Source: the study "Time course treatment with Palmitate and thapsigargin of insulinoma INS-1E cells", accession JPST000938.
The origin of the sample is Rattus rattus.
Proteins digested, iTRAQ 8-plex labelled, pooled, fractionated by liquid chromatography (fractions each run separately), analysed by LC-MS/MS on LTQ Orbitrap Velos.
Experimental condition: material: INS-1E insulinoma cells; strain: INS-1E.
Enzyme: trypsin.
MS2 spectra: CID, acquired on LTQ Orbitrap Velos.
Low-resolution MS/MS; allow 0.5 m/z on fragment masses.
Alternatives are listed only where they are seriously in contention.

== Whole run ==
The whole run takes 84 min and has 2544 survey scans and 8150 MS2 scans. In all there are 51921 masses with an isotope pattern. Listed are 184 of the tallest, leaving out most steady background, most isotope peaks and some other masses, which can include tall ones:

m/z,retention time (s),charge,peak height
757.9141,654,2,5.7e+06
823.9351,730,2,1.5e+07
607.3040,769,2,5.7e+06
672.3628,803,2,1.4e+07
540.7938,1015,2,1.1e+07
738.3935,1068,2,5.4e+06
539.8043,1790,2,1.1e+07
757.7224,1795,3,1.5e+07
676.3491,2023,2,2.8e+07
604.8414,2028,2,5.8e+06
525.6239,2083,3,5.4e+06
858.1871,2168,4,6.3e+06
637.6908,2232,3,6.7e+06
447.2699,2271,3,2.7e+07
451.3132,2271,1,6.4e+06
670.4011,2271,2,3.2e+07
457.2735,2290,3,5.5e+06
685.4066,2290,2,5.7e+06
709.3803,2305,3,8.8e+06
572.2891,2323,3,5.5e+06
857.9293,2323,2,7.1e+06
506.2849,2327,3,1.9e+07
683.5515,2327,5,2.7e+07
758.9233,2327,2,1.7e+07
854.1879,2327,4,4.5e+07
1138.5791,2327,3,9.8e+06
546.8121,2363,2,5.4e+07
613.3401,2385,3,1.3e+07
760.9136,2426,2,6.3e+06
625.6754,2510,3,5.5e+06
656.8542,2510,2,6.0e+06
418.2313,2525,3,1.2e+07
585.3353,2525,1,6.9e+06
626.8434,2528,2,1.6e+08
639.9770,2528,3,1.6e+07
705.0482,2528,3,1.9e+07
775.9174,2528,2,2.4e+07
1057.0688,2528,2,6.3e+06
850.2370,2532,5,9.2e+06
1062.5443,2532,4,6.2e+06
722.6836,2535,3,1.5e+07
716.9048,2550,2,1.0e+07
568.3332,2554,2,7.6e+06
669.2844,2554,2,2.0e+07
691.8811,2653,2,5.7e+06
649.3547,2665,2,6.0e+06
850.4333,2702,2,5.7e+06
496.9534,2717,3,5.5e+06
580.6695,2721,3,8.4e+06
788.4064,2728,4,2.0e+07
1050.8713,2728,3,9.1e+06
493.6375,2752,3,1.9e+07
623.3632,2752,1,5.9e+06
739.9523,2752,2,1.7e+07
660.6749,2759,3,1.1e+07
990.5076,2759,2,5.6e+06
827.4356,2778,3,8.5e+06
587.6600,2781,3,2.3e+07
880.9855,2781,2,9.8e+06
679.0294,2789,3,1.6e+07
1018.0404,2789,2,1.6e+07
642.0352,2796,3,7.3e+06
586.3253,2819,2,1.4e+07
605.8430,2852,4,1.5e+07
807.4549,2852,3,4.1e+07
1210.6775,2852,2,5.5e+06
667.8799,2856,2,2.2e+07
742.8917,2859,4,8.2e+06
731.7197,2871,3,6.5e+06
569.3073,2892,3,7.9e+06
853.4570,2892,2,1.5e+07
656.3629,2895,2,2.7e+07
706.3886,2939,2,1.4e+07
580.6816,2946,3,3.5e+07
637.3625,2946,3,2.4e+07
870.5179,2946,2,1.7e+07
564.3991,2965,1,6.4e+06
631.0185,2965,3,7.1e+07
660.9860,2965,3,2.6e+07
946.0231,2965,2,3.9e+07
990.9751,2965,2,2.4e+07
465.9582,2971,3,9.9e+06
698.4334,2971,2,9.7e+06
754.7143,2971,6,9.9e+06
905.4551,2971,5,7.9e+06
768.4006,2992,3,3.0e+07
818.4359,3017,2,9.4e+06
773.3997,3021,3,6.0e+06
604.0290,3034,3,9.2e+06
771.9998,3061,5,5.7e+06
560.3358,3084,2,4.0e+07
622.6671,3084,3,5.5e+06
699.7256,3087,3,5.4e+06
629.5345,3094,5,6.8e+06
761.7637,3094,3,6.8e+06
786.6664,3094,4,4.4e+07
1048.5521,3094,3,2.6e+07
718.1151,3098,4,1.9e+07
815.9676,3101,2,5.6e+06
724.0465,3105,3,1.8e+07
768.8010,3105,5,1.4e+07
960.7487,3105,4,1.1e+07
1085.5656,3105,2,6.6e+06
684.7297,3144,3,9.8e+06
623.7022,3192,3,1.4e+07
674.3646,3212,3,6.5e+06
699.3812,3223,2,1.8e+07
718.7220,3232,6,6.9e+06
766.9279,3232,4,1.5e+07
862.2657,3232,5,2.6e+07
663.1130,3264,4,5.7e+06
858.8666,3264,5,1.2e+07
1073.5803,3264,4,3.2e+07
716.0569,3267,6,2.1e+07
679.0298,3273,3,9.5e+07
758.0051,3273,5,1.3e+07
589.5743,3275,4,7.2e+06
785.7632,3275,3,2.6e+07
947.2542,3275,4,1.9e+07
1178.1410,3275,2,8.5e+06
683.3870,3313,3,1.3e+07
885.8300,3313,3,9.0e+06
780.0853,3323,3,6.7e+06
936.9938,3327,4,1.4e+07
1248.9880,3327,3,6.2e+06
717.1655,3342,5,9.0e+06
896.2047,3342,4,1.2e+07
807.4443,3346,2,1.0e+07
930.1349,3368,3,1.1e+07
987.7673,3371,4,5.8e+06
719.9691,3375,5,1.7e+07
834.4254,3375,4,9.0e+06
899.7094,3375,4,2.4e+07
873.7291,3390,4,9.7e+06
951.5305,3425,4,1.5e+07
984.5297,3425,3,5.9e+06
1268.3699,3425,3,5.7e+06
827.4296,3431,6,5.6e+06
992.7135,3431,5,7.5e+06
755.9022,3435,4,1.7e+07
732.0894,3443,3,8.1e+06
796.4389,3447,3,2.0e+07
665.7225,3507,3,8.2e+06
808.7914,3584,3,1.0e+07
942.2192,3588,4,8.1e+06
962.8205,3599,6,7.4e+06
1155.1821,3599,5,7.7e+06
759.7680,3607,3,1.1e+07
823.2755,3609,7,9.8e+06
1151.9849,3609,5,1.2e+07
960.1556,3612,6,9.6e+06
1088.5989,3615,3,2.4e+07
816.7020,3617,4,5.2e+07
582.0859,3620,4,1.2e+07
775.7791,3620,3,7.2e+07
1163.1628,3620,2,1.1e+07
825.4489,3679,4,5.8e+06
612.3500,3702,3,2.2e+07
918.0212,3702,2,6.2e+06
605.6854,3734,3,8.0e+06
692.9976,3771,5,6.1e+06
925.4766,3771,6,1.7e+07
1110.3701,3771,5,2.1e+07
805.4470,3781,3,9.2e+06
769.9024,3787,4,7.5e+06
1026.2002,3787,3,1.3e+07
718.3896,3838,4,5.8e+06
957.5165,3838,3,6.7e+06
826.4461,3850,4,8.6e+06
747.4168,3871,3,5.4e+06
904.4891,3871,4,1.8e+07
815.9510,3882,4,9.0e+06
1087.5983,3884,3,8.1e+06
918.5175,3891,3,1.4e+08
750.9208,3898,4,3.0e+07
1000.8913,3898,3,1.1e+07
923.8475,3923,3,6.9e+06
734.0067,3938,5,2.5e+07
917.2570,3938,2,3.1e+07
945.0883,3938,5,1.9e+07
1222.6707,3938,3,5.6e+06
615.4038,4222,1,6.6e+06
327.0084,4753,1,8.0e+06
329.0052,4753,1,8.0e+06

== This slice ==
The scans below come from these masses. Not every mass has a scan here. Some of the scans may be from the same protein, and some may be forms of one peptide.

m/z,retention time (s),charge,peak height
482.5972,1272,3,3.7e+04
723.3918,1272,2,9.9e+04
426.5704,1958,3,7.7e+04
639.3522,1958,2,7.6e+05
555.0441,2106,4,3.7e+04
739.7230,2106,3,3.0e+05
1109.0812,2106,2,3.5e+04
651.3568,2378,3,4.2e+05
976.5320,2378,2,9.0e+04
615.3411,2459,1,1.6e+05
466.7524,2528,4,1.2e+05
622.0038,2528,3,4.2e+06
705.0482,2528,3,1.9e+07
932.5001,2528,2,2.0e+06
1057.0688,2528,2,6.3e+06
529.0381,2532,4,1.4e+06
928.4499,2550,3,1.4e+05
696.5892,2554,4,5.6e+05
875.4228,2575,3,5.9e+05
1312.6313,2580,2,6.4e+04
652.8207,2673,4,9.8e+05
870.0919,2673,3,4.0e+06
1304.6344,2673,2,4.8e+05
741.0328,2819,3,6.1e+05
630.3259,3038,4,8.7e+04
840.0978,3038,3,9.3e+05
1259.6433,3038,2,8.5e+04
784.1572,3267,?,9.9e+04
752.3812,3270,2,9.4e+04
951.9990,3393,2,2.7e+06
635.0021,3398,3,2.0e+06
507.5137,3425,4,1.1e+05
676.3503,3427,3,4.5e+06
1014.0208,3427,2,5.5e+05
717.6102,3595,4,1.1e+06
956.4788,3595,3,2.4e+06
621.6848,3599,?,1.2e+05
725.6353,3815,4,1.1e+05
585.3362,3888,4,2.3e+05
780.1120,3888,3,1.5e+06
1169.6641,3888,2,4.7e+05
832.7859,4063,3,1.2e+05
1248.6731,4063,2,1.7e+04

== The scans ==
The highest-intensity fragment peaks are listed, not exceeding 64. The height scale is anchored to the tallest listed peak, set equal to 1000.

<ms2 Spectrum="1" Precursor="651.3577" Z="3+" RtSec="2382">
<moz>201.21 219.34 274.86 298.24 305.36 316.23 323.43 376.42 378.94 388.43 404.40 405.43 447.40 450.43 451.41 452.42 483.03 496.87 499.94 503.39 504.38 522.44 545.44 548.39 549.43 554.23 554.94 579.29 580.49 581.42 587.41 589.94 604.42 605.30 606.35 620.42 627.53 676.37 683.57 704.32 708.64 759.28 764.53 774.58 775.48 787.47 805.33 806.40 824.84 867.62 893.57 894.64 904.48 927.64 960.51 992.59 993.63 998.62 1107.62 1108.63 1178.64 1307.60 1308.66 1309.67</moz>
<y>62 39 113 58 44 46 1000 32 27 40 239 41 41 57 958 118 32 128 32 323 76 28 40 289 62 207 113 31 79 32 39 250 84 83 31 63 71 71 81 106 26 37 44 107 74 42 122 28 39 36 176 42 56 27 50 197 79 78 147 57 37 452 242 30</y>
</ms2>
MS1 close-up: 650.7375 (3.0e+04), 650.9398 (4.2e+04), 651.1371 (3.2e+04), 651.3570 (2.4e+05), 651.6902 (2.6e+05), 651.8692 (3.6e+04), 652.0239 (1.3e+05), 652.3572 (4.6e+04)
Match: (+304.21)-VVTC(+57.02)EVDAEPPK(+304.21)
Match probability: 0.99
Runners-up: none
Identified fragments: y2++ at 274.86 | y3++ at 323.43 | a1 at 376.42 | b1 at 404.40 | b1 isotope at 405.43 | y1 at 451.41 | y1 isotope at 452.42 | b6++ at 496.87 | b2 at 503.39 | b2 isotope at 504.38 | b7-H2O++ at 545.44 | y2 at 548.39 | y2 isotope at 549.43 | b7++ at 554.23 | b8++ at 589.94 | b3 at 604.42 | y3-H2O at 627.53 | b4 at 764.53 | y4 at 774.58 | b5 at 893.57 | b5 isotope at 894.64 | y6 at 960.51 | b6 at 992.59 | b6 isotope at 993.63 | b7 at 1107.62 | b7 isotope at 1108.63 | b8 at 1178.64 | b9 at 1307.60 | b9 isotope at 1308.66

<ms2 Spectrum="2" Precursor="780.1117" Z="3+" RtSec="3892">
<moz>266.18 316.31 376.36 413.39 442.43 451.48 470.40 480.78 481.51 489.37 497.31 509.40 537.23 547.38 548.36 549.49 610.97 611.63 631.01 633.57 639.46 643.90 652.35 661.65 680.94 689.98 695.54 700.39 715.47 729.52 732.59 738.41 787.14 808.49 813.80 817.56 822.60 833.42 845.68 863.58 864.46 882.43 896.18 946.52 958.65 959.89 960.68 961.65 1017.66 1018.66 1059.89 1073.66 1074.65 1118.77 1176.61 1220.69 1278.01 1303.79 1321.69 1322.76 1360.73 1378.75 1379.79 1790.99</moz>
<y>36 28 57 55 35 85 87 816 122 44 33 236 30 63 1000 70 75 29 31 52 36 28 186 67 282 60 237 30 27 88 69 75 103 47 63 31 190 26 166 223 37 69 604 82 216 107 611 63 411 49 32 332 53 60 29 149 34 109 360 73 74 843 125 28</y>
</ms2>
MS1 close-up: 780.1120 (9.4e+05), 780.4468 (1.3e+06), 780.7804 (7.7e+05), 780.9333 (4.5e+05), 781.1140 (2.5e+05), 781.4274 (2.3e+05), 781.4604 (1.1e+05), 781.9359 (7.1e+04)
Match: (+304.21)-ALQDILDFTGPPAFPK(+304.21)
Match probability: 0.99
Runners-up: none
Identified fragments: b1 at 376.36 | y1 at 451.48 | y6++ at 480.78 | b2 at 489.37 | y7++ at 509.40 | y2 at 548.36 | y2 isotope at 549.49 | b8++ at 610.97 | y9++ at 633.57 | b9-H2O++ at 652.35 | b9++ at 661.65 | b10-H2O++ at 680.94 | b10++ at 689.98 | y3 at 695.54 | b4-NH3 at 715.47 | b11-H2O++ at 729.52 | b4 at 732.59 | b12++ at 787.14 | a5 at 817.56 | b13++ at 822.60 | b5 or y5-H2O at 845.68 | y5 at 863.58 | y5 isotope at 864.46 | b14++ at 896.18 | b6 at 958.65 | y6 at 960.68 | y6 isotope at 961.65 | y7 at 1017.66 | y7 isotope at 1018.66 | b7 at 1073.66 | b7 isotope at 1074.65 | y8 at 1118.77 | b8 at 1220.69 | b9-H2O at 1303.79 | b9 at 1321.69 | b9 isotope at 1322.76 | b10-H2O at 1360.73 | b10 at 1378.75 | b10 isotope at 1379.79 | b14 at 1790.99

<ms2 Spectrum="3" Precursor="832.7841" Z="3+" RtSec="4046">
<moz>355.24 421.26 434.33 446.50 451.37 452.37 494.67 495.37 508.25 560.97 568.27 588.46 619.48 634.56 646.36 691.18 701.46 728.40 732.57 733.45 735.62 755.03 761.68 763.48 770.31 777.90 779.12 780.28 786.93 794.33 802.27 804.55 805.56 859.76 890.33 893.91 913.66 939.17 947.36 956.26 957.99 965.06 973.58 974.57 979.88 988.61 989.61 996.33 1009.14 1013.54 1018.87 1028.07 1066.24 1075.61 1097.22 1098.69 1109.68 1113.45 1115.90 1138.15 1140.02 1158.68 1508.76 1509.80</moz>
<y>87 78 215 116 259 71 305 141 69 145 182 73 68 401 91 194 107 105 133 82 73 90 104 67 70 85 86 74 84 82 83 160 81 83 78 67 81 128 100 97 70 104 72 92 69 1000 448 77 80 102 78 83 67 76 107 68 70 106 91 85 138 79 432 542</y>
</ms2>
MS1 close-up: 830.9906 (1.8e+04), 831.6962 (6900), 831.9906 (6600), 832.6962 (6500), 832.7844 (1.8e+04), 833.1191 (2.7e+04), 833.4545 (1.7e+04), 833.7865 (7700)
Match: (+304.21)-EPSLLEFFLQPPPEPGAAPR
Match probability: 0.90
Runners-up: none
Identified fragments: b1 at 434.33 | y9++ at 446.50 | y10++ at 494.67 | b7++ at 560.97 | y6 at 568.27 | b8++ at 634.56 | b10++ at 755.03 | y8 at 794.33 | b14-H2O++ at 956.26 | b14++ at 965.06 | b6 at 973.58 | y18-H2O++ at 974.57 | y10 at 988.61 | y10 isotope at 989.61 | b15++ at 1013.54 | y11-H2O at 1098.69 | b18++ at 1113.45 | b10 at 1508.76

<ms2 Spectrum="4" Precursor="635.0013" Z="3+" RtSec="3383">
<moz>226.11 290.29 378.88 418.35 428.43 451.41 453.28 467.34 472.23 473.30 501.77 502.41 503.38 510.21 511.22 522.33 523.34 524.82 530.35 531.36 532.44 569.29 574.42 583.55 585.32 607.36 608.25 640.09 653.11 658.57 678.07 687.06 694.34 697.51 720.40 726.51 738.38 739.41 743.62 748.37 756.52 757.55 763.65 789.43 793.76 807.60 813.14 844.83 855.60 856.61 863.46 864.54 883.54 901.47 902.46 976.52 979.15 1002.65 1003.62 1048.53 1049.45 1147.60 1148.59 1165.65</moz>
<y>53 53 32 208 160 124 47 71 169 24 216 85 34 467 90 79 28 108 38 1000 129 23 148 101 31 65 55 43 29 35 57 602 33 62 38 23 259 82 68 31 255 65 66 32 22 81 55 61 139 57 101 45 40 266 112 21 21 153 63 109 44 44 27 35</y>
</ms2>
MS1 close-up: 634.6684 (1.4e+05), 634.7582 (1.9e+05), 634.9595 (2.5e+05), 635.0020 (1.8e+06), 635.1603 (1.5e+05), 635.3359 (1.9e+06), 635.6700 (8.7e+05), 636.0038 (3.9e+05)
Match: (+304.21)-LLPQVM(+15.99)YLDGYDR
Match probability: 0.99
Runners-up: none
Identified fragments: y2 at 290.29 | b1 at 418.35 | b5++ at 428.43 | y7++ at 451.41 | y3 at 453.28 | b6++ at 501.77 | y4 at 510.21 | y4 isotope at 511.22 | y8++ at 524.82 | b2 at 531.36 | b2 isotope at 532.44 | y9++ or b7-H2O++ at 574.42 | b7++ at 583.55 | y5-H2O at 607.36 | b8++ at 640.09 | y11++ at 687.06 | b9++ at 697.51 | y6-H2O at 720.40 | y6 at 738.38 | y6 isotope at 739.41 | y12++ at 743.62 | b4 at 756.52 | b4 isotope at 757.55 | b11++ at 807.60 | b5 at 855.60 | b5 isotope at 856.61 | y7 at 901.47 | y7 isotope at 902.46 | b6 at 1002.65 | b6 isotope at 1003.62 | y8 at 1048.53 | y8 isotope at 1049.45 | b7 at 1165.65

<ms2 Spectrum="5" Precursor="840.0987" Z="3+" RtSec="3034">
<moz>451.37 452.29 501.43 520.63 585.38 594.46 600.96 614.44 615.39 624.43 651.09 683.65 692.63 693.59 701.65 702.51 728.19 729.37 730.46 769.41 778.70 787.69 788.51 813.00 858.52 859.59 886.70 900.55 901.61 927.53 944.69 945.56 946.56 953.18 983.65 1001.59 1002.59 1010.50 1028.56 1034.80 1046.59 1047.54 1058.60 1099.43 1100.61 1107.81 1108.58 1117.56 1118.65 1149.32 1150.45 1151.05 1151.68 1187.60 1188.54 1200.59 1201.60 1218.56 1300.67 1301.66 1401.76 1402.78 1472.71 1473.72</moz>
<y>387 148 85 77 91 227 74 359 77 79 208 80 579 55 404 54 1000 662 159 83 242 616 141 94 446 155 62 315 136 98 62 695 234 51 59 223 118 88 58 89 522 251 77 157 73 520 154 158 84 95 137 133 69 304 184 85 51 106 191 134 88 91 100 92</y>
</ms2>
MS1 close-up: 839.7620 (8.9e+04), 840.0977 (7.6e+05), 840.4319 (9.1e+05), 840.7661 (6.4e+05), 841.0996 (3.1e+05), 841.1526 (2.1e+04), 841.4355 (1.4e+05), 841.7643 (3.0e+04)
Match: (+304.21)-M(+15.99)ATYLTGELTATSEDYK(+304.21)
Match probability: 0.99
Runners-up: none
Identified fragments: y1 at 451.37 | b6++ at 501.43 | b8-H2O++ at 585.38 | b8++ at 594.46 | y8-H2O++ at 600.96 | y2 at 614.44 | y2 isotope at 615.39 | b3 at 624.43 | b9++ at 651.09 | b10-H2O++ at 692.63 | b10++ at 701.65 | b11-H2O++ at 728.19 | b4-H2O at 769.41 | b12-H2O++ at 778.70 | b12++ at 787.69 | y4 at 858.52 | y4 isotope at 859.59 | b14-H2O++ at 886.70 | b5 at 900.55 | b5 isotope at 901.61 | y5-H2O at 927.53 | y5 at 945.56 | y5 isotope at 946.56 | b15++ at 953.18 | b6-H2O at 983.65 | b6 at 1001.59 | b6 isotope at 1002.59 | y6-H2O at 1028.56 | b16++ at 1034.80 | y6 at 1046.59 | y6 isotope at 1047.54 | b7 at 1058.60 | y7 at 1117.56 | y7 isotope at 1118.65 | b8 at 1187.60 | b8 isotope at 1188.54 | y8 at 1218.56 | b9 at 1300.67 | b9 isotope at 1301.66 | b10 at 1401.76 | b10 isotope at 1402.78 | b11 at 1472.71 | b11 isotope at 1473.72

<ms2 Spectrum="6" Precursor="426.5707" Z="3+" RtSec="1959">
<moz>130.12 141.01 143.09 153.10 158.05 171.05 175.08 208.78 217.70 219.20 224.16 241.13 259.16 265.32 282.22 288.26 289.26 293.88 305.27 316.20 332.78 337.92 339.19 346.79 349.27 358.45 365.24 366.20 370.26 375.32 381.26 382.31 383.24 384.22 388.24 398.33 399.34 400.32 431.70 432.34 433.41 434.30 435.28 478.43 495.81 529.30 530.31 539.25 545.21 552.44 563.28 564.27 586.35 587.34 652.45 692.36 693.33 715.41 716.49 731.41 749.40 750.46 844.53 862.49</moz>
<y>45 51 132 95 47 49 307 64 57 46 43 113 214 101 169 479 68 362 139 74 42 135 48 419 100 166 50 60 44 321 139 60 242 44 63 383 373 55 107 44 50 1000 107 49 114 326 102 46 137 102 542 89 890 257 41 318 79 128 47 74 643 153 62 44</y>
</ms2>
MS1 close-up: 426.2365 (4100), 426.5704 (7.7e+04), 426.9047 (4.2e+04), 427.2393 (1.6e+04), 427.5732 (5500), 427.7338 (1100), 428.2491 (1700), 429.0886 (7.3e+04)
Match: (+304.21)-EEEGLQLR
Match probability: 0.50
Runners-up: (+304.21)-EEEGIQLR (0.50)
Identified fragments for the leading candidate: y1-NH3 at 158.05 | y1 at 175.08 | y3++ at 208.78 | y4++ at 265.32 | y2 at 288.26 | y5++ at 293.88 | b3++ at 346.79 | y6-H2O++ at 349.27 | y6++ at 358.45 | b4-H2O++ at 366.20 | b4++ at 375.32 | y3-H2O at 398.33 | b5++ at 431.70 | b1 at 434.30 | b1 isotope at 435.28 | b6++ at 495.81 | y4 at 529.30 | y4 isotope at 530.31 | b2-H2O at 545.21 | b7++ at 552.44 | b2 at 563.28 | b2 isotope at 564.27 | y5 at 586.35 | y5 isotope at 587.34 | b3 at 692.36 | b3 isotope at 693.33 | y6 at 715.41 | y6 isotope at 716.49 | b4-H2O at 731.41 | b4 at 749.40 | b4 isotope at 750.46 | b5 at 862.49

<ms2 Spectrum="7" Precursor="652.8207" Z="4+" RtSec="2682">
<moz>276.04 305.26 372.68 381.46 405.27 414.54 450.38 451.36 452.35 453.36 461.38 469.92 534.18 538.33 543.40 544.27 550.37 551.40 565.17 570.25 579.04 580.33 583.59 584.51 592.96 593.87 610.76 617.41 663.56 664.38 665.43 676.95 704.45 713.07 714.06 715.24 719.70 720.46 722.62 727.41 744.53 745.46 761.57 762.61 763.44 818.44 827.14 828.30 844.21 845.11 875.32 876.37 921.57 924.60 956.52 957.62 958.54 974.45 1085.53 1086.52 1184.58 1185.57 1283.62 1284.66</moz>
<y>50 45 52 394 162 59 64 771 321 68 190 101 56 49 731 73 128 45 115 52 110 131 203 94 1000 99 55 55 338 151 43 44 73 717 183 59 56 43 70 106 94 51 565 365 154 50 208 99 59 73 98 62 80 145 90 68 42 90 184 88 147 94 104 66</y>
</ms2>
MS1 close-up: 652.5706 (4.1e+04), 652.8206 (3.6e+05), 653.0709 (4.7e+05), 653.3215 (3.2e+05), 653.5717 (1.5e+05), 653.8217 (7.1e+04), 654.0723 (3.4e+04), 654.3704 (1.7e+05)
Match: (+304.21)-FQM(+15.99)TQEVVC(+57.02)DEC(+57.02)PNVK(+304.21)
Match probability: 0.99
Runners-up: none
Identified fragments: y4++ at 381.46 | y1 at 451.36 | y5++ at 461.38 | b6++ at 543.40 | y2 at 550.37 | y2 isotope at 551.40 | b2 at 580.33 | y7++ at 583.59 | b7++ at 592.96 | y8++ at 663.56 | y3 at 664.38 | y3 isotope at 665.43 | y9++ at 713.07 | b3 at 727.41 | y4-NH3 at 744.53 | y4-NH3 isotope at 745.46 | y4 at 761.57 | y11++ at 827.14 | y5 at 921.57 | b12++ at 924.60 | b5 at 956.52 | b5 isotope at 957.62 | b6 at 1085.53 | b6 isotope at 1086.52 | b7 at 1184.58 | b7 isotope at 1185.57 | b8 at 1283.62 | b8 isotope at 1284.66

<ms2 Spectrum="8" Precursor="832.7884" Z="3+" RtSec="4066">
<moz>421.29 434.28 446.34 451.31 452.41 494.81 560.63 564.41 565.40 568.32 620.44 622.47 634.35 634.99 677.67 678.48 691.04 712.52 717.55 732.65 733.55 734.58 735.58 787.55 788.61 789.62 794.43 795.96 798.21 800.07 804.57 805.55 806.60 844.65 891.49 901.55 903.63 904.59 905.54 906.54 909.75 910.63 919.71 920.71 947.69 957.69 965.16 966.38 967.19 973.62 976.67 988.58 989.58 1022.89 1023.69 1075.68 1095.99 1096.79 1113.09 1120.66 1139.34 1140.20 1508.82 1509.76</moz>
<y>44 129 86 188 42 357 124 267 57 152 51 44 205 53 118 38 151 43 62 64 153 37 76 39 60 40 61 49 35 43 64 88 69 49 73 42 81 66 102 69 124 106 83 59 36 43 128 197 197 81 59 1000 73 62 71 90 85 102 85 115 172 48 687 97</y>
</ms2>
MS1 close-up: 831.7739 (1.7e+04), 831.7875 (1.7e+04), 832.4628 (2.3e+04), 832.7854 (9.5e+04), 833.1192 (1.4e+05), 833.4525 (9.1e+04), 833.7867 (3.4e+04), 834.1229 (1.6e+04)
The same precursor as scan 3 and at about the same time. Shared peaks include scan 3's b10, b14++, b18++, y6, y8, y9++, y10 and y10++.
Match: (+304.21)-EPSLLEFFLQPPPEPGAAPR
Match probability: 0.90
Runners-up: none
Identified fragments: b1 at 434.28 | y9++ at 446.34 | y10++ at 494.81 | y6 at 568.32 | b8++ at 634.35 | b9++ at 691.04 | y8 at 794.43 | b5 at 844.65 | y9 at 891.49 | b14++ at 965.16 | b6 at 973.62 | y10 at 988.58 | y10 isotope at 989.58 | b18++ at 1113.09 | b7 at 1120.66 | b10 at 1508.82 | b10 isotope at 1509.76

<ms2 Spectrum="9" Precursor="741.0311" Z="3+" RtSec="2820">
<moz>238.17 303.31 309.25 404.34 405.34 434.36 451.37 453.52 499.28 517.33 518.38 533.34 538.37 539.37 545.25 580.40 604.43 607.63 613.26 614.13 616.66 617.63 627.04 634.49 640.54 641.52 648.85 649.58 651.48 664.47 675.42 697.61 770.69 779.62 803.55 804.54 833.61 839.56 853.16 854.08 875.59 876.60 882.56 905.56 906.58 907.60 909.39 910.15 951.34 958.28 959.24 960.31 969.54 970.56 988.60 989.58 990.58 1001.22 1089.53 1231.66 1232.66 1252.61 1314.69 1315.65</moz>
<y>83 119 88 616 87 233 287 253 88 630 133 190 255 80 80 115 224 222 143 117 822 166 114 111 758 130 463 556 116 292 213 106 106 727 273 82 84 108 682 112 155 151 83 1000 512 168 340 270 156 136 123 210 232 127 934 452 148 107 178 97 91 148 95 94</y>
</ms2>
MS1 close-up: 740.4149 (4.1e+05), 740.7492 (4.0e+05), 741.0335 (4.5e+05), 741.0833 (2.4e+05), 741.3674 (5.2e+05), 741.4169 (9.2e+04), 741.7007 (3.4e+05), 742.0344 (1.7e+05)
Match: (+304.21)-EVAAQGNDYSM(+15.99)AFLTQR
Match probability: 0.99
Runners-up: none
Identified fragments: y2 at 303.31 | y3 at 404.34 | y3 isotope at 405.34 | b1 at 434.36 | y4 at 517.33 | y4 isotope at 518.38 | b2 at 533.34 | b3 at 604.43 | b9++ at 627.04 | y5 at 664.47 | b4 at 675.42 | b12++ at 779.62 | b5 at 803.55 | b5 isotope at 804.54 | b13++ at 853.16 | y7 at 882.56 | b14++ at 909.39 | b15++ at 960.31 | y8 at 969.54 | y8 isotope at 970.56 | b8 at 1089.53 | b9 at 1252.61

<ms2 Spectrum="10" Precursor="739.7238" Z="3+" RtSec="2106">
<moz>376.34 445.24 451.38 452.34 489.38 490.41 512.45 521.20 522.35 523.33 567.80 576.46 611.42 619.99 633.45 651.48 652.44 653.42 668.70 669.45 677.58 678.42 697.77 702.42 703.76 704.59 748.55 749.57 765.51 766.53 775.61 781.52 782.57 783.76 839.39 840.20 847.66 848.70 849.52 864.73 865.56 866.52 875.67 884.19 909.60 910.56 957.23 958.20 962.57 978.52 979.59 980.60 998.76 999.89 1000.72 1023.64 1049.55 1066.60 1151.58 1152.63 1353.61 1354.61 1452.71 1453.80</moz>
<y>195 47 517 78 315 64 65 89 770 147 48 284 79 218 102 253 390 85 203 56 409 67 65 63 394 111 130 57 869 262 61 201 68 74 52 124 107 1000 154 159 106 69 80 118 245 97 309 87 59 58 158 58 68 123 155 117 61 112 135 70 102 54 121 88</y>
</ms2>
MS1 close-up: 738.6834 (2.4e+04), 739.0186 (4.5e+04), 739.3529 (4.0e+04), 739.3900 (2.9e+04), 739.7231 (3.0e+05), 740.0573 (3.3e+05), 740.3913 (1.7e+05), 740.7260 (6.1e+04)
Match: (+304.21)-ALYEQNQSDVNEAK(+304.21)
Match probability: 0.99
Runners-up: none
Identified fragments: b1 at 376.34 | y1 at 451.38 | y1 isotope at 452.34 | b2 at 489.38 | y2 at 522.35 | y2 isotope at 523.33 | b7++ at 576.46 | b8++ at 619.99 | y3-H2O at 633.45 | y3 at 651.48 | b3 at 652.44 | b3 isotope at 653.42 | b9++ at 677.58 | y4-NH3 at 748.55 | y4-NH3 isotope at 749.57 | y4 at 765.51 | y4 isotope at 766.53 | b4 at 781.52 | b4 isotope at 782.57 | b12-H2O++ at 839.39 | b12++ at 848.70 | y5 or y12++ at 864.73 | b13++ at 884.19 | b5 at 909.60 | b5 isotope at 910.56 | y6-NH3 at 962.57 | y6 at 979.59 | y6 isotope at 980.60 | b6 at 1023.64 | y7 at 1066.60 | b7 at 1151.58 | b7 isotope at 1152.63 | b9 at 1353.61 | b9 isotope at 1354.61 | b10 at 1452.71 | b10 isotope at 1453.80

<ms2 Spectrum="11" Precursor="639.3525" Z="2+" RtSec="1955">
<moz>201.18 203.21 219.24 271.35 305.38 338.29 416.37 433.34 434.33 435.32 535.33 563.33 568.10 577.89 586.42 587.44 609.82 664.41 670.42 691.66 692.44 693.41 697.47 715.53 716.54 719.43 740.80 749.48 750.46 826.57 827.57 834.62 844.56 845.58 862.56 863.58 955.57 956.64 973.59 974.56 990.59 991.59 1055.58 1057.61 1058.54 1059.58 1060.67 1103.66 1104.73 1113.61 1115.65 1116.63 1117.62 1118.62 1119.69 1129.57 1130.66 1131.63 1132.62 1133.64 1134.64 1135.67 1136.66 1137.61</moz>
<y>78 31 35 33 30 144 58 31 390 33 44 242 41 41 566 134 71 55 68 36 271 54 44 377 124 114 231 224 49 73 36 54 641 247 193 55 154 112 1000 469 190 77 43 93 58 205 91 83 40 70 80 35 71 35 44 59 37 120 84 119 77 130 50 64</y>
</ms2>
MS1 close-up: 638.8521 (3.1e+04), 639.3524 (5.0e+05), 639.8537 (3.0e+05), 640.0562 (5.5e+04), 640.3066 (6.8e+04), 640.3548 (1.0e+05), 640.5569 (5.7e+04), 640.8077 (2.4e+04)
Match: (+304.21)-EEEGLQLR
Match probability: 0.50
Runners-up: (+304.21)-EEEGIQLR (0.50)
Identified fragments for the leading candidate: y2-NH3 at 271.35 | y3 at 416.37 | b1 at 434.33 | b1 isotope at 435.32 | a2 at 535.33 | b2 at 563.33 | y5 at 586.42 | y5 isotope at 587.44 | a3 at 664.41 | b3 at 692.44 | b3 isotope at 693.41 | y6-H2O at 697.47 | y6 at 715.53 | y6 isotope at 716.54 | b4 at 749.48 | b4 isotope at 750.46 | y7-H2O at 826.57 | a5 at 834.62 | y7 at 844.56 | y7 isotope at 845.58 | b5 at 862.56 | b5 isotope at 863.58 | b6-NH3 at 973.59 | b6-NH3 isotope at 974.56 | b6 at 990.59 | b6 isotope at 991.59 | b7 at 1103.66 | b7 isotope at 1104.73

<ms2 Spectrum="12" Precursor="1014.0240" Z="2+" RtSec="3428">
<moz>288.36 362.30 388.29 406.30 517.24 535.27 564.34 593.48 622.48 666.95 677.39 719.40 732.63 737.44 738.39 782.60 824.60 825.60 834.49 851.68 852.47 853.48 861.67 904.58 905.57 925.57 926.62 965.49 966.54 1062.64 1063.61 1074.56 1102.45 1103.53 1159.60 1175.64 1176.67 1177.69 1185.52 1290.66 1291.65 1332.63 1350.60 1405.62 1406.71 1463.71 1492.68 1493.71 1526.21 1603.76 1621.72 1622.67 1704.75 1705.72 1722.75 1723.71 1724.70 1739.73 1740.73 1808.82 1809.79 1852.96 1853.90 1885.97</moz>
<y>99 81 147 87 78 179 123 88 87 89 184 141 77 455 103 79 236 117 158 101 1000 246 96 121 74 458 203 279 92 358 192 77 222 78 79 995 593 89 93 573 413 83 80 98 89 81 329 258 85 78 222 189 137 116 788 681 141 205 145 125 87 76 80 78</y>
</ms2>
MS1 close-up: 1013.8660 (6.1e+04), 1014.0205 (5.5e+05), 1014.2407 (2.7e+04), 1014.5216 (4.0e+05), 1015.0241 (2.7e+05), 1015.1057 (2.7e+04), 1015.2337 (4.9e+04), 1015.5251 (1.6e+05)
Match: (+304.21)-TESDDLHTFLFEIR
Match probability: 0.99
Runners-up: none
Identified fragments: y2 at 288.36 | b1 at 406.30 | b2-H2O at 517.24 | b2 at 535.27 | y4 at 564.34 | b3 at 622.48 | y5 at 677.39 | b4-H2O at 719.40 | b10++ at 732.63 | b4 at 737.44 | b4 isotope at 738.39 | y6 at 824.60 | y6 isotope at 825.60 | b5-H2O at 834.49 | b5 at 852.47 | b5 isotope at 853.48 | y7 at 925.57 | y7 isotope at 926.62 | b6 at 965.49 | b6 isotope at 966.54 | y8 at 1062.64 | y8 isotope at 1063.61 | a7 at 1074.56 | b7 at 1102.45 | b7 isotope at 1103.53 | y9 at 1175.64 | y9 isotope at 1176.67 | b8-H2O at 1185.52 | y10 at 1290.66 | y10 isotope at 1291.65 | b9-H2O at 1332.63 | b9 at 1350.60 | y11 at 1405.62 | y11 isotope at 1406.71 | b10 at 1463.71 | y12 at 1492.68 | y12 isotope at 1493.71 | y13-H2O at 1603.76 | y13 at 1621.72 | y13 isotope at 1622.67 | b12 at 1739.73 | b12 isotope at 1740.73 | b13 at 1852.96 | b13 isotope at 1853.90

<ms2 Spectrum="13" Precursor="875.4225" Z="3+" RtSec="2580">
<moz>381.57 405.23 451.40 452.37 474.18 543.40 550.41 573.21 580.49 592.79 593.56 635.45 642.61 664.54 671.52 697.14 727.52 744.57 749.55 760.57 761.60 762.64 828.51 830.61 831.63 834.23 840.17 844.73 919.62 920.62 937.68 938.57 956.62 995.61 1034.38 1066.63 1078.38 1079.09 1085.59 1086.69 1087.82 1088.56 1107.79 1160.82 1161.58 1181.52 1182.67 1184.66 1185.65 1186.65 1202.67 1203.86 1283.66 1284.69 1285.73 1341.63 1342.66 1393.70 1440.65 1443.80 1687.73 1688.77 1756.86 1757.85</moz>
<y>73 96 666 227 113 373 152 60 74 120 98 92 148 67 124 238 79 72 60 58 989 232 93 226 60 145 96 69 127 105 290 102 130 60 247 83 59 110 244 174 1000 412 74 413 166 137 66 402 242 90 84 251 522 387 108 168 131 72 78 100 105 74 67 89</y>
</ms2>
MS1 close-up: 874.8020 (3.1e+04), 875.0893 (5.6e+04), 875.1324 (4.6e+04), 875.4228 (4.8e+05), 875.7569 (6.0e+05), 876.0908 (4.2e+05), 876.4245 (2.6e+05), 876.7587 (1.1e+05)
Against scan 7, this peptide measures about 15.99 Da heavier. Shared peaks include that scan's b5, b6, b6++, b7, b8, y1, y2 and y3. Moved by the same mass, divided by the ion's charge: scan 7's y5 to 937.68, y8++ to 671.52.
Match: (+304.21)-FQM(+15.99)TQEVVC(+57.02)DEC(+57.02)P(+15.99)NVK(+304.21)
Match probability: 0.90
Runners-up: none
Identified fragments: y1 at 451.40 | b6++ at 543.40 | y2 at 550.41 | b2 at 580.49 | b8++ at 642.61 | y3 at 664.54 | y8++ at 671.52 | b3 at 727.52 | y4-NH3 at 760.57 | y10-H2O++ at 761.60 | b4 at 828.51 | b11++ at 844.73 | y5-H2O at 919.62 | y5 at 937.68 | b5 at 956.62 | y6 at 1066.63 | b6 at 1085.59 | b6 isotope at 1086.69 | b15++ at 1087.82 | y7 at 1181.52 | y7 isotope at 1182.67 | b7 at 1184.66 | b7 isotope at 1185.65 | b8 at 1283.66 | b8 isotope at 1284.69 | y8 at 1341.63 | y8 isotope at 1342.66 | y9 at 1440.65 | b9 at 1443.80 | b11 at 1687.73 | b11 isotope at 1688.77

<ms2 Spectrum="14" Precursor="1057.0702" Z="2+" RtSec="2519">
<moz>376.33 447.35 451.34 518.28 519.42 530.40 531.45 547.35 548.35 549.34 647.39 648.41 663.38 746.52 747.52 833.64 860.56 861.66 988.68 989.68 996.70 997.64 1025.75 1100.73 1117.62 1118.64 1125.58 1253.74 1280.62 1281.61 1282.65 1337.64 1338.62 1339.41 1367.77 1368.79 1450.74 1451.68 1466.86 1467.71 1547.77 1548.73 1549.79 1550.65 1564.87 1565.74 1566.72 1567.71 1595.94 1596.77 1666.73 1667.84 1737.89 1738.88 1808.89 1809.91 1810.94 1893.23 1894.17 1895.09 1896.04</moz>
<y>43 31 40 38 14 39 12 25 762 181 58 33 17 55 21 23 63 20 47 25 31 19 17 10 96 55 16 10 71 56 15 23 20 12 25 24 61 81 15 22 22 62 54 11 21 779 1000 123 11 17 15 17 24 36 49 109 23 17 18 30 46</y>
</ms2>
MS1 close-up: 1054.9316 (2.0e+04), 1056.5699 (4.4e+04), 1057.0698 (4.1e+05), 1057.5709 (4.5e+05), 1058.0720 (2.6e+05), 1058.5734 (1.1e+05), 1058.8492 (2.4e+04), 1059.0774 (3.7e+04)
Match: (+304.21)-AAAEVNQEYGLDPK(+304.21)
Match probability: 0.99
Runners-up: none
Identified fragments: b1 at 376.33 | b2 at 447.35 | y1 at 451.34 | b3 at 518.28 | b3 isotope at 519.42 | y2-H2O at 530.40 | y2 at 548.35 | y2 isotope at 549.34 | b4 at 647.39 | y3 at 663.38 | b5 at 746.52 | b5 isotope at 747.52 | y5 at 833.64 | b6 at 860.56 | b6 isotope at 861.66 | b7 at 988.68 | b7 isotope at 989.68 | y6 at 996.70 | y6 isotope at 997.64 | b8 at 1117.62 | b8 isotope at 1118.64 | b9 at 1280.62 | b9 isotope at 1281.61 | b10 at 1337.64 | b10 isotope at 1338.62 | y9 at 1367.77 | y9 isotope at 1368.79 | b11 at 1450.74 | b12-H2O at 1547.77 | b12-NH3 at 1548.73 | b12-NH3 isotope at 1549.79 | b12 at 1565.74 | y13 at 1737.89

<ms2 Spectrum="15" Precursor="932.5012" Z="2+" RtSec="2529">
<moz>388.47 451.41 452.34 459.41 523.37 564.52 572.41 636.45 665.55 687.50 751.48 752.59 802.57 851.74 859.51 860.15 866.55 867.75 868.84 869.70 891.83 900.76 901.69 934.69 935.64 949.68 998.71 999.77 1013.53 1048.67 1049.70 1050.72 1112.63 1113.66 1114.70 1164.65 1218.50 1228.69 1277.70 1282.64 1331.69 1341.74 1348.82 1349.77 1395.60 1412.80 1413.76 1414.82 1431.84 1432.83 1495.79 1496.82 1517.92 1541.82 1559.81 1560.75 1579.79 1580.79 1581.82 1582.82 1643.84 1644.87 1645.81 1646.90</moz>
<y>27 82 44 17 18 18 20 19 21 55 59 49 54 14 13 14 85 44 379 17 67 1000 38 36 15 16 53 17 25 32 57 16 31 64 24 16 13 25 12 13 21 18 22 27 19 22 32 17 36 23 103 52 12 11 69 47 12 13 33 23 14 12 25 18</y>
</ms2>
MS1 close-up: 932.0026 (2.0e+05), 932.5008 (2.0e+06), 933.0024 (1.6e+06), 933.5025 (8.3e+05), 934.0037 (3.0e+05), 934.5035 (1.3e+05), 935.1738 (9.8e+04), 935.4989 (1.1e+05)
Match: (+304.21)-M(+15.99)ALDDM(+15.99)VSTLK(+304.21)
Match probability: 0.99
Runners-up: none
Identified fragments: y1 at 451.41 | b1 at 452.34 | y2 at 564.52 | y3 at 665.55 | b4 at 751.48 | y4 at 752.59 | b5 at 866.55 | y6 at 998.71 | y6 isotope at 999.77 | b6 at 1013.53 | b7 at 1112.63 | y7 at 1113.66 | y7 isotope at 1114.70 | y8 at 1228.69 | b9-H2O at 1282.64 | y10 at 1412.80 | b10 at 1413.76 | b10 isotope at 1414.82

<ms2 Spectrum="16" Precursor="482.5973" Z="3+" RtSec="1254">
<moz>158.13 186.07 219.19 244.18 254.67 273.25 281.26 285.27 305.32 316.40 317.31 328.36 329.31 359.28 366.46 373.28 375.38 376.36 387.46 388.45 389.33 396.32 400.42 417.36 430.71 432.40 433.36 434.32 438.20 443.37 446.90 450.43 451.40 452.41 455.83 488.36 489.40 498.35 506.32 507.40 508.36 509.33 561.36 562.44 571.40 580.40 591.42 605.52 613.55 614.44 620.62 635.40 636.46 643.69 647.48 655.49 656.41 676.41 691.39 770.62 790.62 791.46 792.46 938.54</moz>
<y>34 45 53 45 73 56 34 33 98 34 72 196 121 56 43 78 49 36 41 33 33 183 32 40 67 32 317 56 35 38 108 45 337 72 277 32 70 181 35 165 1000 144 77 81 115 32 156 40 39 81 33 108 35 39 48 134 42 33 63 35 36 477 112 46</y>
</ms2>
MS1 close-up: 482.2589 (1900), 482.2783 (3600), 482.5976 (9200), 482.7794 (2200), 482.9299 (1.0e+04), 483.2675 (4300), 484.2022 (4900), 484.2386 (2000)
Match: (+304.21)-QQDDFGK(+304.21)
Match probability: 0.99
Runners-up: none
Identified fragments: y3++ at 328.36 | b4++ at 396.32 | b1 at 433.36 | y5++ at 443.37 | y1 at 451.40 | y1 isotope at 452.41 | b6++ or y6-H2O++ at 498.35 | y6++ at 507.40 | y2 at 508.36 | y2 isotope at 509.33 | b2 at 561.36 | y3 at 655.49 | y3 isotope at 656.41 | b3 at 676.41 | y4 at 770.62 | b4 at 791.46 | b4 isotope at 792.46 | b5 at 938.54

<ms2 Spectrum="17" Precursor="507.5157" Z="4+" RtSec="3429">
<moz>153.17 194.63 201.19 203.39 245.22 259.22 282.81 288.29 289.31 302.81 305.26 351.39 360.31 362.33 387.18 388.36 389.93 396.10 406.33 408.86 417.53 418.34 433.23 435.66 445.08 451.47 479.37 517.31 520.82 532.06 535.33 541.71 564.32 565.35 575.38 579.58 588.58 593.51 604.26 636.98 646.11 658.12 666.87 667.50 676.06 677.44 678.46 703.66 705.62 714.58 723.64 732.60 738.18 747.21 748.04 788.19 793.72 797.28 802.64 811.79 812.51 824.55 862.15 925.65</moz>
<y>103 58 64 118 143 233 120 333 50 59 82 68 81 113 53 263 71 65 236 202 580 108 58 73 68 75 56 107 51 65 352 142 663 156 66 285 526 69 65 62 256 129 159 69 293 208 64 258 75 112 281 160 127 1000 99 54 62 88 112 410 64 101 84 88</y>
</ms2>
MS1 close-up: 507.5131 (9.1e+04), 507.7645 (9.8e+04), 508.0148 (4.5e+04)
The same neutral mass as scan 12, at another charge and at about the same time. Shared peaks include scan 12's b1, b2, b10++, y2, y4, y5, y6 and y7.
Match: (+304.21)-TESDDLHTFLFEIR
Match probability: 0.99
Runners-up: none
Identified fragments: y4++ at 282.81 | y2 at 288.29 | b1 at 406.33 | b2-H2O at 517.31 | y8++ at 532.06 | b2 at 535.33 | y4 at 564.32 | y4 isotope at 565.35 | y9++ at 588.58 | b8-H2O++ at 593.51 | y10-H2O++ at 636.98 | y10++ at 646.11 | b9-H2O++ at 666.87 | b9++ at 676.06 | y5 at 677.44 | y5 isotope at 678.46 | y11++ at 703.66 | b10-H2O++ at 723.64 | b10++ at 732.60 | y12++ at 747.21 | y13++ at 811.79 | y6 at 824.55 | y7 at 925.65

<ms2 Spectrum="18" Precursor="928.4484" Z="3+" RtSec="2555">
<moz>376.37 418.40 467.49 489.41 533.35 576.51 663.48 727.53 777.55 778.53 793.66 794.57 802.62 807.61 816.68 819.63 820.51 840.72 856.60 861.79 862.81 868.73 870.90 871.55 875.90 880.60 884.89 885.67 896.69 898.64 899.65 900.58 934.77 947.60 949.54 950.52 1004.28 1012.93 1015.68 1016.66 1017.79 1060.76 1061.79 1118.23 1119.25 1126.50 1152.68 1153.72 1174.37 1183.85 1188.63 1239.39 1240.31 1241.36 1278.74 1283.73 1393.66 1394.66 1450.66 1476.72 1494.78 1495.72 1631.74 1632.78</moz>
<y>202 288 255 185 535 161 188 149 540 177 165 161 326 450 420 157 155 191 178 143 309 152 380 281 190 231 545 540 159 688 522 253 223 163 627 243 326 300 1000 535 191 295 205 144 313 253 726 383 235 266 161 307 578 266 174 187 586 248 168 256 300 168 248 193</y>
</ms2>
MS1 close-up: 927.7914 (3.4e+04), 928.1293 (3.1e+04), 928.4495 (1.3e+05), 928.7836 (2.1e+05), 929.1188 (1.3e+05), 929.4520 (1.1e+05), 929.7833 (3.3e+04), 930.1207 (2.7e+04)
Match: (+304.21)-LDEDGDSLEDTHHVPGVSGSGLSR
Match probability: 0.99
Runners-up: none
Identified fragments: b1 at 418.40 | b2 at 533.35 | y6 at 576.51 | y7 at 663.48 | b4 at 777.55 | b4 isotope at 778.53 | b12-H2O++ at 807.61 | b12++ at 816.68 | y9 at 819.63 | b23+++ at 870.90 | b13++ at 884.89 | b14++ at 934.77 | b6 at 949.54 | b6 isotope at 950.52 | y20++ at 1004.28 | y11 at 1015.68 | y11 isotope at 1016.66 | y22++ at 1126.50 | y12 at 1152.68 | y12 isotope at 1153.72 | y23++ at 1183.85 | b9 at 1278.74 | b10 at 1393.66 | b10 isotope at 1394.66 | b11-H2O at 1476.72 | b11 at 1494.78 | b11 isotope at 1495.72 | b12 at 1631.74 | b12 isotope at 1632.78

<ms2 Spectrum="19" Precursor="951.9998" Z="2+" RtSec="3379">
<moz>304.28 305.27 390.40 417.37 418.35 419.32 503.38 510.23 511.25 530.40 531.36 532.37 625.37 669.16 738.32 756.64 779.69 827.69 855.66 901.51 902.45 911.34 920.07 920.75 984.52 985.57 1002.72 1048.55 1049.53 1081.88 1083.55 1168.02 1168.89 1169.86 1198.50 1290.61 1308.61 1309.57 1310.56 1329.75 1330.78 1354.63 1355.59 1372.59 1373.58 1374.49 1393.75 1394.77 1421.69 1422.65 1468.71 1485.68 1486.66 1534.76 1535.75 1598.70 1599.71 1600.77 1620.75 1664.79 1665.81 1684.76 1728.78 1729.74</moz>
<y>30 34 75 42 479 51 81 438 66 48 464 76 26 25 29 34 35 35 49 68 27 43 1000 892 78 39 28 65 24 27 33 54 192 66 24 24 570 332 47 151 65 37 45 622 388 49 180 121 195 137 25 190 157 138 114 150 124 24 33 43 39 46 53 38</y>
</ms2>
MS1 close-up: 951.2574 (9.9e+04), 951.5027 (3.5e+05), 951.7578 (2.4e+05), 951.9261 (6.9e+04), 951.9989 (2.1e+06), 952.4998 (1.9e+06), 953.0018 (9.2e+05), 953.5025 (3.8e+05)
The same neutral mass as scan 4, in a different charge state and at about the same time. Recurring here: that scan's b1, b2, b5, b6, y4, y6, y7 and y8.
Match: (+304.21)-LLPQVM(+15.99)YLDGYDR
Match probability: 0.99
Runners-up: none
Identified fragments: a1 at 390.40 | b1 at 418.35 | b1 isotope at 419.32 | a2 at 503.38 | y4 at 510.23 | y4 isotope at 511.25 | b2 at 531.36 | b2 isotope at 532.37 | y5 at 625.37 | y6 at 738.32 | a5 at 827.69 | b5 at 855.66 | y7 at 901.51 | y7 isotope at 902.45 | b6-H2O at 984.52 | b6 at 1002.72 | y8 at 1048.55 | y8 isotope at 1049.53 | y11-H2O at 1354.63 | y11-NH3 at 1355.59 | y11 at 1372.59 | y11 isotope at 1373.58 | b9 at 1393.75 | b9 isotope at 1394.77 | y12-NH3 at 1468.71 | y12 at 1485.68 | y12 isotope at 1486.66 | b12 at 1728.78 | b12 isotope at 1729.74

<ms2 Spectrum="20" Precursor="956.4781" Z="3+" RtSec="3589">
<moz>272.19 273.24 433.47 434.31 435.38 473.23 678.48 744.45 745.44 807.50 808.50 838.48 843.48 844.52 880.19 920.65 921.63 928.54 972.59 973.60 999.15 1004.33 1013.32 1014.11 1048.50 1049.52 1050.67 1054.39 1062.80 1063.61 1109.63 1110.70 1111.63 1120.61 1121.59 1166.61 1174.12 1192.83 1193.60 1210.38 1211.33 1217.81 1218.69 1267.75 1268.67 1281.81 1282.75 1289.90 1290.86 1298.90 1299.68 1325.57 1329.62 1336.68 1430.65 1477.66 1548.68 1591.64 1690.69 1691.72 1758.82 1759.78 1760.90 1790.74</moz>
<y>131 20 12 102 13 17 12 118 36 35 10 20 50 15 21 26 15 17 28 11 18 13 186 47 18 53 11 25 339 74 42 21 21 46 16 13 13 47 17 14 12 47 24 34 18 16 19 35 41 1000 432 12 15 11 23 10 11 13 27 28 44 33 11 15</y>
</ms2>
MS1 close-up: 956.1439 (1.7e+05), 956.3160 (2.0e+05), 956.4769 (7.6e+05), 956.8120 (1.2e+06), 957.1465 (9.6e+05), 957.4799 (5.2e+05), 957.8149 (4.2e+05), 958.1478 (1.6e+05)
Match: (+304.21)-EPFELEAFYTNLHEVPYPDPR
Match probability: 0.99
Runners-up: none
Identified fragments: y2 at 272.19 | b1 at 434.31 | b1 isotope at 435.38 | b3 at 678.48 | y6 at 744.45 | y6 isotope at 745.44 | b4 at 807.50 | b4 isotope at 808.50 | y7 at 843.48 | y7 isotope at 844.52 | b12++ at 880.19 | b5 at 920.65 | b5 isotope at 921.63 | y8 at 972.59 | y8 isotope at 973.60 | b14++ at 1013.32 | b6 at 1049.52 | b6 isotope at 1050.67 | b15++ at 1062.80 | y9 at 1109.63 | y9 isotope at 1110.70 | b7 at 1120.61 | b7 isotope at 1121.59 | b17++ at 1192.83 | y20++ at 1217.81 | b8 at 1267.75 | b8 isotope at 1268.67 | b19-H2O++ at 1289.90 | b19++ at 1298.90 | y11 at 1336.68 | b9 at 1430.65 | b12 at 1758.82 | b12 isotope at 1759.78

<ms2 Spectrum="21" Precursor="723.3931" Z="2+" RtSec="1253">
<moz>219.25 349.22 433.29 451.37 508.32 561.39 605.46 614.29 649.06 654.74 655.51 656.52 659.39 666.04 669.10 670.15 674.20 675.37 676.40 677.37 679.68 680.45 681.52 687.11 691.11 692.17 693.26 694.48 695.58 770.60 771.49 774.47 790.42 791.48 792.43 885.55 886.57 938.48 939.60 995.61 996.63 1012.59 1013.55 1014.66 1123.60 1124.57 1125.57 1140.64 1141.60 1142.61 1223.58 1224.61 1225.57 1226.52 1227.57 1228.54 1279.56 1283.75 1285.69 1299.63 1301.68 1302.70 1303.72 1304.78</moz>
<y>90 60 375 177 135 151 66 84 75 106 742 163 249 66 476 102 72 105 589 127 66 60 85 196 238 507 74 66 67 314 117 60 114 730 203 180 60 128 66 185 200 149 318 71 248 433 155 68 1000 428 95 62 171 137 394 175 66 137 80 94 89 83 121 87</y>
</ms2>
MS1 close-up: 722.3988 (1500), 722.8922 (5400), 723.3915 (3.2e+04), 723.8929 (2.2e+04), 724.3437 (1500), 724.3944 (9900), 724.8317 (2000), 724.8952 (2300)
The same neutral mass as scan 16, at another charge and at about the same time. Recurring here: that scan's b2, b3, b4, b5, y1, y2, y3 and y4.
Match: (+304.21)-QQDDFGK(+304.21)
Match probability: 0.99
Runners-up: none
Identified fragments: b1 at 433.29 | y1 at 451.37 | y2 at 508.32 | b2 at 561.39 | y3 at 655.51 | y3 isotope at 656.52 | b3-NH3 at 659.39 | b3 at 676.40 | b3 isotope at 677.37 | y4 at 770.60 | y4 isotope at 771.49 | b4-NH3 at 774.47 | b4 at 791.48 | b4 isotope at 792.43 | y5 at 885.55 | y5 isotope at 886.57 | b5 at 938.48 | b5 isotope at 939.60 | b6 or y6-H2O at 995.61 | y6-NH3 at 996.63 | y6 at 1013.55 | y6 isotope at 1014.66

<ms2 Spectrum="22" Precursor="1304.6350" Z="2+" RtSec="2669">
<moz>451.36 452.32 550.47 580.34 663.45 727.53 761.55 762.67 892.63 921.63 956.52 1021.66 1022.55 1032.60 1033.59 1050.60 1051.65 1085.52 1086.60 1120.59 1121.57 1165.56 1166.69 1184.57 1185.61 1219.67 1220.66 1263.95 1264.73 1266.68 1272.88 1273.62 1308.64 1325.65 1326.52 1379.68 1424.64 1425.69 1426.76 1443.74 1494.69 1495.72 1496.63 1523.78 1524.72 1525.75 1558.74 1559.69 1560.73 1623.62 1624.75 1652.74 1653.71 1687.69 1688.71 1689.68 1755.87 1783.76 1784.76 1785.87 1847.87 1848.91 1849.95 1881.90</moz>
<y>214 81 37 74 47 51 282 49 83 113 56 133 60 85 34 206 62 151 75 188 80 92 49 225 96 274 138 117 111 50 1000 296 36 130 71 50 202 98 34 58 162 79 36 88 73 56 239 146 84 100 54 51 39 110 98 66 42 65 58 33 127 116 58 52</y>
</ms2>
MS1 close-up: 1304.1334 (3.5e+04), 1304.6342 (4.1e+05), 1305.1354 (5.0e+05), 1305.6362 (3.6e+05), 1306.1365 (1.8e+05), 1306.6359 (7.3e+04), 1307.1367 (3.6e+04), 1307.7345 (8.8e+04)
The same neutral mass as scan 7, in a different charge state and at about the same time. The peaks in common include scan 7's b5, b6, b7, y1, y2, y4, y5 and y8++.
Match: (+304.21)-FQM(+15.99)TQEVVC(+57.02)DEC(+57.02)PNVK(+304.21)
Match probability: 0.99
Runners-up: none
Identified fragments: y1 at 451.36 | b1 at 452.32 | y2 at 550.47 | b2 at 580.34 | y8++ at 663.45 | b3 at 727.53 | y4 at 761.55 | y4 isotope at 762.67 | y5 at 921.63 | b5 at 956.52 | y6-H2O at 1032.60 | y6 at 1050.60 | y6 isotope at 1051.65 | b6 at 1085.52 | b6 isotope at 1086.60 | y7 at 1165.56 | b7 at 1184.57 | b7 isotope at 1185.61 | b8-NH3 at 1266.68 | y8-NH3 at 1308.64 | y8 at 1325.65 | y8 isotope at 1326.52 | y9 at 1424.64 | b9 at 1443.74 | y10 at 1523.78 | y10 isotope at 1524.72 | b10 at 1558.74 | b10 isotope at 1559.69 | y11 at 1652.74 | y11 isotope at 1653.71 | b11 at 1687.69 | b11 isotope at 1688.71 | b12 at 1847.87 | b12 isotope at 1848.91 | y13 at 1881.90

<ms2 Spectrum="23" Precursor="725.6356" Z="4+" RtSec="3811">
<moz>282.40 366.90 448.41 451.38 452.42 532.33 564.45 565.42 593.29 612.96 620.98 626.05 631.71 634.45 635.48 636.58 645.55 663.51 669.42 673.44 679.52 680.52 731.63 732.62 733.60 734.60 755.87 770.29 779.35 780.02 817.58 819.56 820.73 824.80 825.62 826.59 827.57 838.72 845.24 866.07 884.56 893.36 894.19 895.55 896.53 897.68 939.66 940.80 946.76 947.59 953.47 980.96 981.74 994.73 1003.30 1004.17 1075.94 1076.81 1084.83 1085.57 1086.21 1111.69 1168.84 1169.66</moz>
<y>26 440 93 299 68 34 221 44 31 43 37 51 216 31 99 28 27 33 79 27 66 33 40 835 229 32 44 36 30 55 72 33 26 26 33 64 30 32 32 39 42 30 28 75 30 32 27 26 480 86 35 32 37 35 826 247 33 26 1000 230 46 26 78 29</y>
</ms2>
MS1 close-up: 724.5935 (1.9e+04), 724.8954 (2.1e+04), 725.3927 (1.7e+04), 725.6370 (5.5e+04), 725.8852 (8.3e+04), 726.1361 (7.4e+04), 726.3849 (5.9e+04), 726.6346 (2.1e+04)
Match: (+304.21)-VQFFIGDLC(+57.02)NQQDLYPALK(+304.21) with a sodium ion in place of a proton (+21.982 Da); the site is not settled
Match probability: 0.90
Runners-up: none
Identified fragments: y4++ at 366.90 | y5++ at 448.41 | y1 at 451.38 | y1 isotope at 452.42 | b2 at 532.33 | y2 at 564.45 | y2 isotope at 565.42 | y3 at 635.48 | y3 isotope at 636.58 | b3 at 679.52 | b3 isotope at 680.52 | y4 at 732.62 | y4 isotope at 733.60 | b4 at 826.59 | b4 isotope at 827.57 | y11++ at 838.72 | b5 at 939.66 | b13++ at 946.76 | b14++ at 1003.30 | b15++ at 1084.83 | b7 at 1111.69

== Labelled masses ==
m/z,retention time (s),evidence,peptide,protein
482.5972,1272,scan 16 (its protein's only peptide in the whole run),(+304.21)-QQDDFGK(+304.21),"TF of Bos taurus, a contaminant (rests on one peptide)"
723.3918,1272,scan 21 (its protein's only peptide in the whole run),(+304.21)-QQDDFGK(+304.21),"TF of Bos taurus, a contaminant (rests on one peptide)"
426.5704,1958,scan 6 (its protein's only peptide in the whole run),(+304.21)-EEEGLQLR (I or L uncertain),Kpna1 (or a close relative) (rests on one peptide)
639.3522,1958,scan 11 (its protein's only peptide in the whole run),(+304.21)-EEEGLQLR (I or L uncertain),Kpna1 (or a close relative) (rests on one peptide)
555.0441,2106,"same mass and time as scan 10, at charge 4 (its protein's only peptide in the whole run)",(+304.21)-ALYEQNQSDVNEAK(+304.21),Gins1 (rests on one peptide)
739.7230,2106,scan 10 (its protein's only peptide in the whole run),(+304.21)-ALYEQNQSDVNEAK(+304.21),Gins1 (rests on one peptide)
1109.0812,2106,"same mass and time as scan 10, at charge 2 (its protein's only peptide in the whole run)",(+304.21)-ALYEQNQSDVNEAK(+304.21),Gins1 (rests on one peptide)
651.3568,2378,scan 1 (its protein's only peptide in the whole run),(+304.21)-VVTC(+57.02)EVDAEPPK(+304.21),Comtd1 (rests on one peptide)
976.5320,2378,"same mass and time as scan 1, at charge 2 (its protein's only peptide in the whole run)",(+304.21)-VVTC(+57.02)EVDAEPPK(+304.21),Comtd1 (rests on one peptide)
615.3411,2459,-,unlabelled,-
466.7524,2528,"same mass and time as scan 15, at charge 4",(+304.21)-M(+15.99)ALDDM(+15.99)VSTLK(+304.21),Cct3
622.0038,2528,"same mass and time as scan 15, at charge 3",(+304.21)-M(+15.99)ALDDM(+15.99)VSTLK(+304.21),Cct3
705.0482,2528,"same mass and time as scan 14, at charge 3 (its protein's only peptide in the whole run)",(+304.21)-AAAEVNQEYGLDPK(+304.21),Fh (rests on one peptide)
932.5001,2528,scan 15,(+304.21)-M(+15.99)ALDDM(+15.99)VSTLK(+304.21),Cct3
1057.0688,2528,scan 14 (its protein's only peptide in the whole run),(+304.21)-AAAEVNQEYGLDPK(+304.21),Fh (rests on one peptide)
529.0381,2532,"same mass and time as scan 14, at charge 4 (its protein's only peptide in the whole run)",(+304.21)-AAAEVNQEYGLDPK(+304.21),Fh (rests on one peptide)
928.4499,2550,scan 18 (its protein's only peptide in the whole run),(+304.21)-LDEDGDSLEDTHHVPGVSGSGLSR,Kmt2b (rests on one peptide)
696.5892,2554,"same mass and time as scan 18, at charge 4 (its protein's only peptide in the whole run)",(+304.21)-LDEDGDSLEDTHHVPGVSGSGLSR,Kmt2b (rests on one peptide)
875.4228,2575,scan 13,(+304.21)-FQM(+15.99)TQEVVC(+57.02)DEC(+57.02)P(+15.99)NVK(+304.21),Dnajb11
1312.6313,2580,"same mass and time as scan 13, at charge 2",(+304.21)-FQM(+15.99)TQEVVC(+57.02)DEC(+57.02)P(+15.99)NVK(+304.21),Dnajb11
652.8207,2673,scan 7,(+304.21)-FQM(+15.99)TQEVVC(+57.02)DEC(+57.02)PNVK(+304.21),Dnajb11
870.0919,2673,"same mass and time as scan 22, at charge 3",(+304.21)-FQM(+15.99)TQEVVC(+57.02)DEC(+57.02)PNVK(+304.21),Dnajb11
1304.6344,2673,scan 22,(+304.21)-FQM(+15.99)TQEVVC(+57.02)DEC(+57.02)PNVK(+304.21),Dnajb11
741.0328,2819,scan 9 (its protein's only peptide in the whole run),(+304.21)-EVAAQGNDYSM(+15.99)AFLTQR,Ep400 (rests on one peptide)
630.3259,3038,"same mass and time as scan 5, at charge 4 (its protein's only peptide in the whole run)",(+304.21)-M(+15.99)ATYLTGELTATSEDYK(+304.21),Bloc1s2 (rests on one peptide)
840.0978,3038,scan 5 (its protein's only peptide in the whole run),(+304.21)-M(+15.99)ATYLTGELTATSEDYK(+304.21),Bloc1s2 (rests on one peptide)
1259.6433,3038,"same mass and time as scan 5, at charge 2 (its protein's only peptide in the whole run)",(+304.21)-M(+15.99)ATYLTGELTATSEDYK(+304.21),Bloc1s2 (rests on one peptide)
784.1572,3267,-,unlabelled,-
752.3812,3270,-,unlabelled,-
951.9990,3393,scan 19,(+304.21)-LLPQVM(+15.99)YLDGYDR,Anp32a
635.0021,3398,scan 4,(+304.21)-LLPQVM(+15.99)YLDGYDR,Anp32a
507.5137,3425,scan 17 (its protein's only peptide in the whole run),(+304.21)-TESDDLHTFLFEIR,Nup214 (rests on one peptide)
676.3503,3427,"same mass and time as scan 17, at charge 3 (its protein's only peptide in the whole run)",(+304.21)-TESDDLHTFLFEIR,Nup214 (rests on one peptide)
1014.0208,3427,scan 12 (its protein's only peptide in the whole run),(+304.21)-TESDDLHTFLFEIR,Nup214 (rests on one peptide)
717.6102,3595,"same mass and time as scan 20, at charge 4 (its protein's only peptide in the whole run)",(+304.21)-EPFELEAFYTNLHEVPYPDPR,Hspa4l (rests on one peptide)
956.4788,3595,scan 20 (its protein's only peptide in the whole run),(+304.21)-EPFELEAFYTNLHEVPYPDPR,Hspa4l (rests on one peptide)
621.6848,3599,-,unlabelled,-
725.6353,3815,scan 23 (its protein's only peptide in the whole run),"(+304.21)-VQFFIGDLC(+57.02)NQQDLYPALK(+304.21), carrying a sodium ion in place of a proton (+21.982 Da) at an undetermined site",Nsdhl (rests on one peptide)
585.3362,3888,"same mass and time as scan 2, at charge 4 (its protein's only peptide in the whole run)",(+304.21)-ALQDILDFTGPPAFPK(+304.21),Map7d2 (rests on one peptide)
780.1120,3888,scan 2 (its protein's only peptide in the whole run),(+304.21)-ALQDILDFTGPPAFPK(+304.21),Map7d2 (rests on one peptide)
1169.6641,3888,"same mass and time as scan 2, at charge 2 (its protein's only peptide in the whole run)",(+304.21)-ALQDILDFTGPPAFPK(+304.21),Map7d2 (rests on one peptide)
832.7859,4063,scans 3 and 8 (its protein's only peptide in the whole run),(+304.21)-EPSLLEFFLQPPPEPGAAPR,Fhip1b (rests on one peptide)
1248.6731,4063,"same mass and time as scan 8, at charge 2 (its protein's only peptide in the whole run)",(+304.21)-EPSLLEFFLQPPPEPGAAPR,Fhip1b (rests on one peptide)